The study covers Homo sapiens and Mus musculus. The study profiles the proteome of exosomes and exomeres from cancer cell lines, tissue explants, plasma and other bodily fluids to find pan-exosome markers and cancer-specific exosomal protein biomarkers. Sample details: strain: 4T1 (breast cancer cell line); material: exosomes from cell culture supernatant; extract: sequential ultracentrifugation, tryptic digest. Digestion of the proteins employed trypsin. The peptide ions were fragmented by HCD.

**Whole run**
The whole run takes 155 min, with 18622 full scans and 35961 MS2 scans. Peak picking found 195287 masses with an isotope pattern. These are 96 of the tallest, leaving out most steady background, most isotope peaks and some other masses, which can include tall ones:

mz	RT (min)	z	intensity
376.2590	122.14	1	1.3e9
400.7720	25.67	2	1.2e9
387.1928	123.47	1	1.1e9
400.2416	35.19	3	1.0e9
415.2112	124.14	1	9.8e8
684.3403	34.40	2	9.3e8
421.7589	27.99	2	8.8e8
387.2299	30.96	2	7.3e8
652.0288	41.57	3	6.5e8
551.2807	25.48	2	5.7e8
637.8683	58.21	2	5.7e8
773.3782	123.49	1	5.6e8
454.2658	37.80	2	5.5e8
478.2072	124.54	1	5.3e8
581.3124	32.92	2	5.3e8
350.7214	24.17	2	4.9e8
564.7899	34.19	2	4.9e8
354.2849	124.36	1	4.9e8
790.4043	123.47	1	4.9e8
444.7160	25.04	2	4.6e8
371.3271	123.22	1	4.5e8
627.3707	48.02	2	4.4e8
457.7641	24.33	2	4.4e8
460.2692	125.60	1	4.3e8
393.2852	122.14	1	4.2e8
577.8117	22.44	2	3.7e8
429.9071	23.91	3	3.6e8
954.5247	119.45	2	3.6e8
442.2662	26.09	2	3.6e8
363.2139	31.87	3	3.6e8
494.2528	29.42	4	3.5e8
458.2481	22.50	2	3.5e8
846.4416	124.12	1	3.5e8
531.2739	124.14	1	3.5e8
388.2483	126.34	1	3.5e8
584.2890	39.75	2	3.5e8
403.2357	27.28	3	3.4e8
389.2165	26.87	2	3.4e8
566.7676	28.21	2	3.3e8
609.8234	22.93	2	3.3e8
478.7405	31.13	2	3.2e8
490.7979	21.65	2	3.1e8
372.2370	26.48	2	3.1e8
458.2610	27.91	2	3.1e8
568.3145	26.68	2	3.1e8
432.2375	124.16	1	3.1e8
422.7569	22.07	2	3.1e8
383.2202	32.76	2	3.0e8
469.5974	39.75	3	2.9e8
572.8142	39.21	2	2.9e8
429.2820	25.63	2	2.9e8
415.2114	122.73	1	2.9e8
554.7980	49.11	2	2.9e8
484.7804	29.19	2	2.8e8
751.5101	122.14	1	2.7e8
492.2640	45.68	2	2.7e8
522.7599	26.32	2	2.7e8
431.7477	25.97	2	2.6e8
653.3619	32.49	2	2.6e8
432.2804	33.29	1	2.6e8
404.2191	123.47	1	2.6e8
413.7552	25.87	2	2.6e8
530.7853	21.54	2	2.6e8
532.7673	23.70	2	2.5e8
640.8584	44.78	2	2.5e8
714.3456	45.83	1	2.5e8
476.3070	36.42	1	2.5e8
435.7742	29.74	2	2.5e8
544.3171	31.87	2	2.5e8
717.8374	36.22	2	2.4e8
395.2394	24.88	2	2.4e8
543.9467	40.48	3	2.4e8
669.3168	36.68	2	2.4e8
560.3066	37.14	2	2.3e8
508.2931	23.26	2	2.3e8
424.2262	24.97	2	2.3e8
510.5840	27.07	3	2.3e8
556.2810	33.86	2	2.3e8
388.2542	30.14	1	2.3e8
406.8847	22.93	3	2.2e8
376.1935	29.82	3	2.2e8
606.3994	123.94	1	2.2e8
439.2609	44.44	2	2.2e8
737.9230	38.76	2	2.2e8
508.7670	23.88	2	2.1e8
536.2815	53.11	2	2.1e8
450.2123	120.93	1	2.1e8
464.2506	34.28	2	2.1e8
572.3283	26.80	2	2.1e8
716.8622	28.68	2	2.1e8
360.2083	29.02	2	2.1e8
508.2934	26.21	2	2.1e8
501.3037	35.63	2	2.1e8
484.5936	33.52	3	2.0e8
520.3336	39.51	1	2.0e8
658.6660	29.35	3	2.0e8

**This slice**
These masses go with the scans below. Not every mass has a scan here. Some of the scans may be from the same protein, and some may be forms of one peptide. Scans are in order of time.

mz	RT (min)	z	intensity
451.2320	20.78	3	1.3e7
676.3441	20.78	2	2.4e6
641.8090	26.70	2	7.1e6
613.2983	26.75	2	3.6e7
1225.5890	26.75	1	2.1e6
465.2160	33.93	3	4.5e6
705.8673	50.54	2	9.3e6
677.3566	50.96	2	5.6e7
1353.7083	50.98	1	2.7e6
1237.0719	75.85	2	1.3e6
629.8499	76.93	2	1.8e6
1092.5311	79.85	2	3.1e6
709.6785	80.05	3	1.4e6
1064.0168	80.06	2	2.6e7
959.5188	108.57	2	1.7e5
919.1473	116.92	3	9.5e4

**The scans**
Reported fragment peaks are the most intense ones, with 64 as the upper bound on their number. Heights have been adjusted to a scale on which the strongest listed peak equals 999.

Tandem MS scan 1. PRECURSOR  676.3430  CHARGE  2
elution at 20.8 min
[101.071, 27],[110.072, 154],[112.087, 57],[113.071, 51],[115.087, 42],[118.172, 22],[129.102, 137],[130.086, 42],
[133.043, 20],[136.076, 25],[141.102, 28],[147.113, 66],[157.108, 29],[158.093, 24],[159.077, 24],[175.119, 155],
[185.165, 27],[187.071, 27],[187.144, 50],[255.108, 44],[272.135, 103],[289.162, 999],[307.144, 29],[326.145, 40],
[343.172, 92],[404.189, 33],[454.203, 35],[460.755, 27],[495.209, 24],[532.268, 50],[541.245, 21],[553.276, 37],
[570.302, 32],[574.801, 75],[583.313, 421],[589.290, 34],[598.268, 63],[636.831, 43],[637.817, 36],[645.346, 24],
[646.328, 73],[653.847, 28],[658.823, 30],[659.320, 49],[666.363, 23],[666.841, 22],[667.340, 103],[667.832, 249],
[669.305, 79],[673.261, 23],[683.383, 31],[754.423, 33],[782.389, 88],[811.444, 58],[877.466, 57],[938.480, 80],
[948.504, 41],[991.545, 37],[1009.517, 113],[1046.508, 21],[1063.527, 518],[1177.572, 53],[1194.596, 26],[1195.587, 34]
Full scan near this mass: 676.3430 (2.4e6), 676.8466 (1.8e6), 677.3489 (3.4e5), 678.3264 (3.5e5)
Peptide: ADRAGVLAGHDNR
Posterior probability: 0.99
Identified fragments: 110.072 imm H, 112.087 imm R-17, 157.108 y(1)-18, 158.093 y(1)-17, 159.077 a(2), 175.119 y(1), 187.071 b(2), 272.135 y(2)-17, 289.162 y(2), 326.145 b(3)-17, 343.172 b(3), 404.189 y(3), 454.203 b(5)-17, 532.268 b(11)^2, 541.245 y(4), 553.276 b(6)-17, 570.302 b(6), 574.801 y(11)-17^2, 583.313 y(11)^2, 589.290 b(12)^2, 598.268 y(5), 666.363 b(7)-17, 667.340 precursor-18^2, 667.832 precursor-17^2, 669.305 y(6), 683.383 b(7), 754.423 b(8), 782.389 y(7), 811.444 b(9), 938.480 y(9), 948.504 b(10), 1009.517 y(10), 1046.508 b(11)-17, 1063.527 b(11), 1177.572 b(12)

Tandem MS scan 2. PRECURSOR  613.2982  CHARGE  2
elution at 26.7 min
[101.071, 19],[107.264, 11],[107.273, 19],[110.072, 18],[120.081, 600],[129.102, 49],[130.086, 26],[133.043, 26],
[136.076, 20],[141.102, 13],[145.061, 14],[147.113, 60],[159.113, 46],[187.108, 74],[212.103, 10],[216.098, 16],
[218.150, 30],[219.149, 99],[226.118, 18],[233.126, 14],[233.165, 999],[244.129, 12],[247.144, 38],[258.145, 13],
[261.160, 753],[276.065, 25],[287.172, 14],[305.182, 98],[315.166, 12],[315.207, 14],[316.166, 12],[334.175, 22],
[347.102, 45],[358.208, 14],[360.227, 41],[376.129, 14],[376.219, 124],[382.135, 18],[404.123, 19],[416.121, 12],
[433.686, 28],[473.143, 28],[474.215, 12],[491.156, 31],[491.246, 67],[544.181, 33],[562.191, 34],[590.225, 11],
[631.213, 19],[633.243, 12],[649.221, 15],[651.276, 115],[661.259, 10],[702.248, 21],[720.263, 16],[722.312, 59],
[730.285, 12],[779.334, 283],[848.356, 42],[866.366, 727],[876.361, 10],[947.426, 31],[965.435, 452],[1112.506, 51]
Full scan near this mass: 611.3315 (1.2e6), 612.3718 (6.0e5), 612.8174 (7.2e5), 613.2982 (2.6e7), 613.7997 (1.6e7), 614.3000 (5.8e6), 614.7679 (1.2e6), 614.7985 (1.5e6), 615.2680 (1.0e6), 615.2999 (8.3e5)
Peptide: LFVSGAC[Carbamidomethyl]DASAK
Posterior probability: 0.99
Identified fragments: 120.081 imm F, 129.102 y(1)-18, 130.086 y(1)-17, 133.043 imm C(cam), 145.061 int SG, 147.113 y(1), 159.113 int VS-28, 187.108 int VS, 216.098 int SGA, 218.150 y(2), 219.149 int FV-28, 226.118 int VSG-18, 233.165 a(2), 244.129 int VSG, 247.144 int FV, 261.160 b(2), 276.065 int C[Carbamidomethyl]D, 287.172 y(3)-18, 305.182 y(3), 315.166 int VSGA, 316.166 int FVS-18, 334.175 int FVS, 347.102 int AC[Carbamidomethyl]D, 358.208 y(4)-18, 360.227 b(3), 376.129 int SGAC[Carbamidomethyl], 376.219 y(4), 404.123 int GAC[Carbamidomethyl]D, 433.686 y(9)^2, 474.215 y(5)-17, 491.246 y(5), 651.276 y(6), 722.312 y(7), 779.334 y(8), 848.356 y(9)-18, 866.366 y(9), 947.426 y(10)-18, 965.435 y(10), 1112.506 y(11)

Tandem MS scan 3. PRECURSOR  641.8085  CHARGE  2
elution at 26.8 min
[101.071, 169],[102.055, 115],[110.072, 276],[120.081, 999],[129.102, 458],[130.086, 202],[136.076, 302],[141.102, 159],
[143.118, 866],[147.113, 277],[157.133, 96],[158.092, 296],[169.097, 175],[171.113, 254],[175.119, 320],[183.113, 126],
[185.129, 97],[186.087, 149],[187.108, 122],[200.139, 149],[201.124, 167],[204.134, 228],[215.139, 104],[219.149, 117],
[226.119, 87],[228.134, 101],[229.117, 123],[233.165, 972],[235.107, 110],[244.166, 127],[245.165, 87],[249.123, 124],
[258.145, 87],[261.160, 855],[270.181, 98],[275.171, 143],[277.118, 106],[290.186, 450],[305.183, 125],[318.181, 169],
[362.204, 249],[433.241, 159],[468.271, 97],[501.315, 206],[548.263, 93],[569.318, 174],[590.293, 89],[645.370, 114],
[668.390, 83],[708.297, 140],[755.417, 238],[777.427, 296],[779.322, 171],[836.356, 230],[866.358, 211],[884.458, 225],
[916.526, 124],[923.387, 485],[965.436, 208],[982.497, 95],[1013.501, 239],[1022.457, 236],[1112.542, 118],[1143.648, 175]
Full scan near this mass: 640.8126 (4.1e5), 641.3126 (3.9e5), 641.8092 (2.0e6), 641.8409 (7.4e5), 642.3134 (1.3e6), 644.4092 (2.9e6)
Peptide: none found

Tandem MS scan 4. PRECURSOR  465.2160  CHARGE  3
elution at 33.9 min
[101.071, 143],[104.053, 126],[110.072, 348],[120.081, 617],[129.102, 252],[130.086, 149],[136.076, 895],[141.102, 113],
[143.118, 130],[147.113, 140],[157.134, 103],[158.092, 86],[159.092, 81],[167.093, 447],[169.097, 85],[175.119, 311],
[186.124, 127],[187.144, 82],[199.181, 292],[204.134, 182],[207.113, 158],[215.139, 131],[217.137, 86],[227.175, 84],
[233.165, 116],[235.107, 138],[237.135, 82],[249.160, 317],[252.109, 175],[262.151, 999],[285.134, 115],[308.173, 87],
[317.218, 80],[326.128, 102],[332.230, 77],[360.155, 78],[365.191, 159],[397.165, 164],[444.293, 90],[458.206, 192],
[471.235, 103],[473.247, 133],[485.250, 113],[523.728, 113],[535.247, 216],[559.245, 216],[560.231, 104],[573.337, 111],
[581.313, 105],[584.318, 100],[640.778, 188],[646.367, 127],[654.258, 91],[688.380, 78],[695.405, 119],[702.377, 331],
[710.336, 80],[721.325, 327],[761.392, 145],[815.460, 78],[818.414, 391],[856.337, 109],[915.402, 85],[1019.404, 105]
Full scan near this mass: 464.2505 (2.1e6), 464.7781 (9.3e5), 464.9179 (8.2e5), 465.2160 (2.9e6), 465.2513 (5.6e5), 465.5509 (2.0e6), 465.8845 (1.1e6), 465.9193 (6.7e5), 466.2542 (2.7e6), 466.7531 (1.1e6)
Peptide: IYAMH[Carbamidomethyl]WGTDSR
Posterior probability: 0.75
Identified fragments: 104.053 imm M, 110.072 imm H, 136.076 imm Y, 158.092 y(1)-17, 159.092 imm W, 175.119 y(1), 249.160 a(2), 262.151 y(2), 360.155 y(3)-17, 397.165 int AMH[Carbamidomethyl], 458.206 y(7)^2, 523.728 y(8)^2, 535.247 y(5), 559.245 y(9)^2, 560.231 int YAMH[Carbamidomethyl], 640.778 y(10)^2, 721.325 y(6), 915.402 y(7)

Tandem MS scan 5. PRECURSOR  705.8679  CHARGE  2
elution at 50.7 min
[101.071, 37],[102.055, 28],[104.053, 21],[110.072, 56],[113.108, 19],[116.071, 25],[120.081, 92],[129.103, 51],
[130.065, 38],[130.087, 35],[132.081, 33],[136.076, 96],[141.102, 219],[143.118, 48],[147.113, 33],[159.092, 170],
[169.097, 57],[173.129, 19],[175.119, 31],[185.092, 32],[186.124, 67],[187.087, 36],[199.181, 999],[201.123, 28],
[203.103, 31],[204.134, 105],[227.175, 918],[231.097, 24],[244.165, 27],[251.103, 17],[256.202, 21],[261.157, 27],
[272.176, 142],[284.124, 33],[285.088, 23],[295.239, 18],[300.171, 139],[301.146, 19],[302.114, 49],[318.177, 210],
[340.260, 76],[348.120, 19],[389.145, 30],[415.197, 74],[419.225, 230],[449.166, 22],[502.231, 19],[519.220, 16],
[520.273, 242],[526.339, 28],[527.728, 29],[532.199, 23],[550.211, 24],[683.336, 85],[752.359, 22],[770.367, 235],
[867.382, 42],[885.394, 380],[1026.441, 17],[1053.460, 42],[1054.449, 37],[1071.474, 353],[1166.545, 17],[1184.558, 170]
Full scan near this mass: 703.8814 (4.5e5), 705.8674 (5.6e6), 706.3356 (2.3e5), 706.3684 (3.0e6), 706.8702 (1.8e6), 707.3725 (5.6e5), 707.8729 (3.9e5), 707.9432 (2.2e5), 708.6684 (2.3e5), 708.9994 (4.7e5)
Peptide: no peptide assigned

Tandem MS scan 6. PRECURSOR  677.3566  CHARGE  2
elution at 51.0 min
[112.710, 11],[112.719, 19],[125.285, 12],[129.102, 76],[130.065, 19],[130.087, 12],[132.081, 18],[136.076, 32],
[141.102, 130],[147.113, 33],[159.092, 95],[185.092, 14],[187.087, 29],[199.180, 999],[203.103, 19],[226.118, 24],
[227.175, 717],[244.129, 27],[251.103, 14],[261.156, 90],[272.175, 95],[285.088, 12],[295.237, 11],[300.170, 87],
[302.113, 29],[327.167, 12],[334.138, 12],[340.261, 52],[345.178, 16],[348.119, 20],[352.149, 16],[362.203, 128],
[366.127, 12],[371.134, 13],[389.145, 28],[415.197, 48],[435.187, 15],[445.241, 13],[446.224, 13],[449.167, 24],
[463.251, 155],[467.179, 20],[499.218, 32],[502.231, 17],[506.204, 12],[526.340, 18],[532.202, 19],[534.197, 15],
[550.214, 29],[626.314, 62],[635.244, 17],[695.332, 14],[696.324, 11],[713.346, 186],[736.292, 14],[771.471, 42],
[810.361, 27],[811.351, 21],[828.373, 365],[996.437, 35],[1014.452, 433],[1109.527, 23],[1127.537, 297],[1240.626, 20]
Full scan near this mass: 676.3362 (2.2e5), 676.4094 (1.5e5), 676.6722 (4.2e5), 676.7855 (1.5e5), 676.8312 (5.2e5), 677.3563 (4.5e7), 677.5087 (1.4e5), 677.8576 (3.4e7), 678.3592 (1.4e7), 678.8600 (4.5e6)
Peptide: LIIWDSYTTNK
Posterior probability: 0.99
Identified fragments: 129.102 y(1)-18, 130.087 y(1)-17, 136.076 imm Y, 147.113 y(1), 159.092 imm W, 185.092 int TT-18, 199.180 a(2), 203.103 int TT, 227.175 b(2), 244.129 y(2)-17, 251.103 int SY, 261.156 y(2), 272.175 int IW-28, 300.170 int IW, 302.113 int WD, 334.138 int SYT-18, 340.261 b(3), 345.178 y(3)-17, 348.119 int DSY-18, 352.149 int SYT, 362.203 y(3), 366.127 int DSY, 371.134 int WDS-18, 389.145 int WDS, 415.197 int IWD, 445.241 y(4)-18, 446.224 y(4)-17, 463.251 y(4), 467.179 int DSYT, 499.218 y(8)-17^2, 502.231 int IWDS, 526.340 b(4), 626.314 y(5), 695.332 y(6)-18, 696.324 y(6)-17, 713.346 y(6), 810.361 y(7)-18, 811.351 y(7)-17, 828.373 y(7), 996.437 y(8)-18, 1014.452 y(8), 1109.527 y(9)-18, 1127.537 y(9), 1240.626 y(10)

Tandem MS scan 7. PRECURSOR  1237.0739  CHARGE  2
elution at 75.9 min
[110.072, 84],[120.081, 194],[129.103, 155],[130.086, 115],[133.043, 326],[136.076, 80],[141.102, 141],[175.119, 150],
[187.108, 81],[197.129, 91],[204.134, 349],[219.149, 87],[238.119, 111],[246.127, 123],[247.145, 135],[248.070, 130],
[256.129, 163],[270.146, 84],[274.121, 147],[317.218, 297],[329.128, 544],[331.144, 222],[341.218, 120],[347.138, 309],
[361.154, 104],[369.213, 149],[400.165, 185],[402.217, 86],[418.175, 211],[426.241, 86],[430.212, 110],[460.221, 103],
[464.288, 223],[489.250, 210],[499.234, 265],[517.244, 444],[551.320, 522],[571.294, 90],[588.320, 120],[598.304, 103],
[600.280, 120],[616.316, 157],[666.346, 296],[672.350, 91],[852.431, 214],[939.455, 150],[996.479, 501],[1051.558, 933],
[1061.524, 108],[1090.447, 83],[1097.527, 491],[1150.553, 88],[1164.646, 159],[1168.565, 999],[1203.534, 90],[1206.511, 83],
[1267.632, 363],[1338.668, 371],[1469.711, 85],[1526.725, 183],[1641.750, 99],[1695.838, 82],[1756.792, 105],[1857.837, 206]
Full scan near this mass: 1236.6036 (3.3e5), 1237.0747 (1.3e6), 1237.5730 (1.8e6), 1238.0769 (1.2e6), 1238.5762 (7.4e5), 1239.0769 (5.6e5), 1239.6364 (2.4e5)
Peptide: unknown

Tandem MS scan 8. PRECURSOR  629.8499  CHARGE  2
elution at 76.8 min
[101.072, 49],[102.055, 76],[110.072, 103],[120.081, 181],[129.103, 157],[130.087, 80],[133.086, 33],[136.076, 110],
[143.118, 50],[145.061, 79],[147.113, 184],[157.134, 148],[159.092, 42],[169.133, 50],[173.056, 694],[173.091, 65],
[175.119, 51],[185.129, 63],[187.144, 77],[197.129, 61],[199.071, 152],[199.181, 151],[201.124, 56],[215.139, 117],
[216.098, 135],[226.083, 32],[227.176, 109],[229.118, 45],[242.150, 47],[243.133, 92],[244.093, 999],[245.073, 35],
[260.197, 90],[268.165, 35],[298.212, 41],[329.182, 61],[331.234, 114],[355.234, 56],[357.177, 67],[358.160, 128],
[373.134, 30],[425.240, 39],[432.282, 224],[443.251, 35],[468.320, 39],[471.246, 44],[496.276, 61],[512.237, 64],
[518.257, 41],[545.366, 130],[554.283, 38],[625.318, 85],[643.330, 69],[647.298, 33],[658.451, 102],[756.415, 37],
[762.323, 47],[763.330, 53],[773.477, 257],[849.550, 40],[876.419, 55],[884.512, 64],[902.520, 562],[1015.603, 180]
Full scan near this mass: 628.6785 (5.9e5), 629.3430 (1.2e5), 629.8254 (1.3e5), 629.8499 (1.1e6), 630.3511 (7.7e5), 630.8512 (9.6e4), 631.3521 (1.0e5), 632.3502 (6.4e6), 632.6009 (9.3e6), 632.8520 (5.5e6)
Peptide: DGAIEDIITALK
Posterior probability: 0.99
Identified fragments: 102.055 imm E, 129.103 y(1)-18, 130.087 y(1)-17, 145.061 a(2), 147.113 y(1), 157.134 int AI-28, 173.056 b(2), 173.091 int TA, 185.129 int AI, 187.144 int IT-28, 197.129 int IT-18, 201.124 int DI-28, 215.139 int IT, 216.098 a(3), 226.083 b(3)-18, 229.118 int DI, 242.150 int GAI, 243.133 int IE, 244.093 b(3), 260.197 y(2), 329.182 a(4), 331.234 y(3), 357.177 b(4), 358.160 int IED, 432.282 y(4), 443.251 y(8)-17^2, 471.246 int IEDI, 545.366 y(5), 658.451 y(6), 773.477 y(7), 884.512 y(8)-18, 902.520 y(8), 1015.603 y(9)
Looks chimeric with: ILAIGLINEALDEGDAQK/3 at m/z 628.34, with 227.176 b(2), 298.212 b(3), 468.320 b(5), 518.257 y(5), 647.298 y(6), 762.323 y(7)

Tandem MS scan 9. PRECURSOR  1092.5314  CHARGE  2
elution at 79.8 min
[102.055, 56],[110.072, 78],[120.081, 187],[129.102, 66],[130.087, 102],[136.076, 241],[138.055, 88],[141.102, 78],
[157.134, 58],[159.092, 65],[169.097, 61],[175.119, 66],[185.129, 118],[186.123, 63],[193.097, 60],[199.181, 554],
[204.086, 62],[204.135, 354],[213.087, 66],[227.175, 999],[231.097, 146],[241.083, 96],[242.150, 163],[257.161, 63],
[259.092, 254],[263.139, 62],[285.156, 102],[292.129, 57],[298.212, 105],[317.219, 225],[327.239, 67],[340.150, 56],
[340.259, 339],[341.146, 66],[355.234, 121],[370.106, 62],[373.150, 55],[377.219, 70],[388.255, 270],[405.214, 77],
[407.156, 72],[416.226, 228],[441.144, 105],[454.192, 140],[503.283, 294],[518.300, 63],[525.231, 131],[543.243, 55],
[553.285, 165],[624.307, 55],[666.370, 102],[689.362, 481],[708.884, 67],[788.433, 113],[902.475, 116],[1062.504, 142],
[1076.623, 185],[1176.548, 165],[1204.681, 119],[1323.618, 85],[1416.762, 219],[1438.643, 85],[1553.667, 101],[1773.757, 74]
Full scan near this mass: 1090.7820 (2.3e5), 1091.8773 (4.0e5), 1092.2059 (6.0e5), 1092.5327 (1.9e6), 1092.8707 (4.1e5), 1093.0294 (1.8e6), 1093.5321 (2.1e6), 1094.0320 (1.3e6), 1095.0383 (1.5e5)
Peptide: no reliable match

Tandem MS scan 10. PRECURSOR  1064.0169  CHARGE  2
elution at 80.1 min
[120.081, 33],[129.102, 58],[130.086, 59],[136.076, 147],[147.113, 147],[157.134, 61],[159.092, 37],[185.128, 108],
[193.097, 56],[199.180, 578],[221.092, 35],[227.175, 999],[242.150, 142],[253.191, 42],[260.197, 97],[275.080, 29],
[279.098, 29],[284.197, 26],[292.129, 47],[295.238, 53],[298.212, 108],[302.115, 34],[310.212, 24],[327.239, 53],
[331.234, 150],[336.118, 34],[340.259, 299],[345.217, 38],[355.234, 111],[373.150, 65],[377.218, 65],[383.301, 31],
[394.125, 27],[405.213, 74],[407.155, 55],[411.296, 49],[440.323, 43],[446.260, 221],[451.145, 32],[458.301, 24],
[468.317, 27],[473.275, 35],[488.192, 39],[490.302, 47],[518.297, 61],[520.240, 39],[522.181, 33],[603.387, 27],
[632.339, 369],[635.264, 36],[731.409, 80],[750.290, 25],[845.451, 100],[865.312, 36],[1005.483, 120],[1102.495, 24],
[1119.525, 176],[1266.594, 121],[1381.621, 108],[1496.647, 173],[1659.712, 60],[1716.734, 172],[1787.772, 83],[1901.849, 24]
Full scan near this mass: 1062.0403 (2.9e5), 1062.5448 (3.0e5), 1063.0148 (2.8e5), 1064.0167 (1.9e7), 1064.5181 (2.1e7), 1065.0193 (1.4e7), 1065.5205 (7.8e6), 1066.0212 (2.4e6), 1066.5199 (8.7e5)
Peptide: LLLAGYDDFNC[Carbamidomethyl]NVWDALK
Posterior probability: 0.99
Identified fragments: 120.081 imm F, 129.102 y(1)-18, 130.086 y(1)-17, 136.076 imm Y, 147.113 y(1), 157.134 int LA-28, 159.092 imm W, 185.128 int LA, 193.097 int GY-28, 199.180 a(2), 221.092 int GY, 227.175 b(2), 242.150 int LAG, 260.197 y(2), 275.080 int NC[Carbamidomethyl], 279.098 int YD, 292.129 int AGY, 298.212 int LLA, 302.115 int WD, 331.234 y(3), 336.118 int GYD, 340.259 b(3), 355.234 int LLAG, 373.150 int WDA, 383.301 a(4), 394.125 int YDD, 405.213 int LAGY, 407.155 int AGYD, 411.296 b(4), 440.323 a(5), 446.260 y(4), 451.145 int GYDD, 468.317 b(5), 488.192 int NC[Carbamidomethyl]NV, 632.339 y(5), 731.409 y(6), 845.451 y(7), 1005.483 y(8), 1102.495 y(9)-17, 1119.525 y(9), 1266.594 y(10), 1381.621 y(11), 1496.647 y(12), 1659.712 y(13), 1716.734 y(14), 1787.772 y(15)

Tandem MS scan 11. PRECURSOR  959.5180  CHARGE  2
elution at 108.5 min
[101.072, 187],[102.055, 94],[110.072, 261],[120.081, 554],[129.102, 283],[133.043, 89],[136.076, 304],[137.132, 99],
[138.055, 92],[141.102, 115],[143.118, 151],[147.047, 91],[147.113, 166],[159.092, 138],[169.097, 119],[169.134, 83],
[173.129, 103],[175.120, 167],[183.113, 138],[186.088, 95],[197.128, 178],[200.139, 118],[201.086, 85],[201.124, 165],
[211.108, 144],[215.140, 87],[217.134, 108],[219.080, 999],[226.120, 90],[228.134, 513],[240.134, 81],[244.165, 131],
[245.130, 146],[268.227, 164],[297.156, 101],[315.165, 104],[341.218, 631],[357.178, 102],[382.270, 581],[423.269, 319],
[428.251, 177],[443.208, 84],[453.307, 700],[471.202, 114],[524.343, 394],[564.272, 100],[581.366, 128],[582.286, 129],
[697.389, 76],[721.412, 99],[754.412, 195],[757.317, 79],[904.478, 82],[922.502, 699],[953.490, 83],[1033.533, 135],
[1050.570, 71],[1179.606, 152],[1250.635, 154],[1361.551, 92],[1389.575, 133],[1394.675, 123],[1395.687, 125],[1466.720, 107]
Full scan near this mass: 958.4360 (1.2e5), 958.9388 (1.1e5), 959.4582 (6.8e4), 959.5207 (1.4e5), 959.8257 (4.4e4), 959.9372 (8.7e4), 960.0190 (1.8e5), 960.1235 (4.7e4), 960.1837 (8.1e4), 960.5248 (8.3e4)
Peptide: [Myristoyl]-GNAAGSAEQPAGPTASPPK
Posterior probability: 0.90
Identified fragments: 101.072 imm Q, 102.055 imm E, 129.102 y(1)-18, 147.113 y(1), 226.120 int PAG, 244.165 y(2), 268.227 b(1), 297.156 int QPA, 341.218 y(3), 357.178 int PTAS, 382.270 b(2), 428.251 y(4), 453.307 b(3), 524.343 b(4), 581.366 b(5), 697.389 y(7), 754.412 y(8), 904.478 y(10)-18, 922.502 y(10), 1033.533 y(11)-17, 1050.570 y(11), 1179.606 y(12), 1250.635 y(13)

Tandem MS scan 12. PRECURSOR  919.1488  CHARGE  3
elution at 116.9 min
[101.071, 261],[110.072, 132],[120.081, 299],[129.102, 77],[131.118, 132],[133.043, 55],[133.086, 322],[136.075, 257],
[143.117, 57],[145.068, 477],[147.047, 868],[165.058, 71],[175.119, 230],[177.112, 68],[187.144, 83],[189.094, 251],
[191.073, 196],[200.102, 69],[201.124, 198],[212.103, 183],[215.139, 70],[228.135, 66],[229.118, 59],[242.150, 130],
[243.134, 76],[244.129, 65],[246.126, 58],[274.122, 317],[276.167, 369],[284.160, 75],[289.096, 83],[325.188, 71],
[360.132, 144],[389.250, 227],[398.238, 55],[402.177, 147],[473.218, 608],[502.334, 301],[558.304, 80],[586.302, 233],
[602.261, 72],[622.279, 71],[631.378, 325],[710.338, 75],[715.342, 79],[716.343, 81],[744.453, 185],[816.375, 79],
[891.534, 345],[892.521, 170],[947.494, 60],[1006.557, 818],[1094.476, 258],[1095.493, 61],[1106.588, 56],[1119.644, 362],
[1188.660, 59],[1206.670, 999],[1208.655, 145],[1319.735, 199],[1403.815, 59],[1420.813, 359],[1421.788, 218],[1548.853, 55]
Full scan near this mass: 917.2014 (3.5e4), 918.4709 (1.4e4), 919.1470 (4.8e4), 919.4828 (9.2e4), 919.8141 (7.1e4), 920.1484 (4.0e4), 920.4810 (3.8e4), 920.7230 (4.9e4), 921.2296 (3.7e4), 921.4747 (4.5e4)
Peptide: IC[Carbamidomethyl]QAIETYDLQTLSLDFLELLTR
Posterior probability: 0.99
Identified fragments: 101.071 imm Q, 120.081 imm F, 133.043 imm C(cam), 136.075 imm Y, 175.119 y(1), 187.144 int TL-28, 200.102 int QA, 201.124 int LS, 215.139 int TL, 229.118 int DL, 242.150 int LQ, 243.134 int IE, 246.126 a(2), 274.122 b(2), 276.167 y(2), 289.096 int C[Carbamidomethyl]Q, 360.132 int C[Carbamidomethyl]QA, 389.250 y(3), 402.177 b(3), 473.218 b(4), 502.334 y(4), 558.304 a(5), 586.302 b(5), 631.378 y(5), 715.342 b(6), 744.453 y(6), 891.534 y(7), 1006.557 y(8), 1094.476 b(9), 1119.644 y(9), 1188.660 y(10)-18, 1206.670 y(10), 1420.813 y(12), 1548.853 y(13)

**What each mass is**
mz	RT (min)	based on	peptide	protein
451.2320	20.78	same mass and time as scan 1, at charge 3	ADRAGVLAGHDNR	Gnb1
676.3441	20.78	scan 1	ADRAGVLAGHDNR	Gnb1
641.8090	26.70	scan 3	unknown	-
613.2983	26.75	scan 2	LFVSGAC[Carbamidomethyl]DASAK	Gnb1
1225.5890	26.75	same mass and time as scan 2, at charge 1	LFVSGAC[Carbamidomethyl]DASAK	Gnb1
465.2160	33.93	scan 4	IYAMH[Carbamidomethyl]WGTDSR (uncertain)	Gnb1 (or a close relative), if the peptide is right
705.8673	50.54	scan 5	unknown	-
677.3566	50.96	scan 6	LIIWDSYTTNK	Gnb1 (or a close relative)
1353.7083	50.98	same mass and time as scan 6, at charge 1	LIIWDSYTTNK	Gnb1 (or a close relative)
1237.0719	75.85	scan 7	unknown	-
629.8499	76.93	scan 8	DGAIEDIITALK	Fmnl2
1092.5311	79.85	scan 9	unknown	-
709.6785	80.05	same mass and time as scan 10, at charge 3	LLLAGYDDFNC[Carbamidomethyl]NVWDALK	Gnb1
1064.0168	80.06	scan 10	LLLAGYDDFNC[Carbamidomethyl]NVWDALK	Gnb1
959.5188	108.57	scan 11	[Myristoyl]-GNAAGSAEQPAGPTASPPK	Fmnl1
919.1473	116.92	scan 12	IC[Carbamidomethyl]QAIETYDLQTLSLDFLELLTR	Fmnl1

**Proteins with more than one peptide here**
- Scans 1, 2, 6 and 10: 4 peptides of Guanine nucleotide-binding protein G(I)/G(S)/G(T) subunit beta-1 (Gnb1, P62874). These scans cover residues 79-89, 198-209 and 284-314 of its 340 residues. 1 of the peptides could also come from a close relative. Scan 4 may belong here too.
- Scans 11 and 12: 2 peptides of Formin-like protein 1 (Fmnl1, Q9JL26). These scans cover residues 2-20 and 727-749 of its 1094 residues.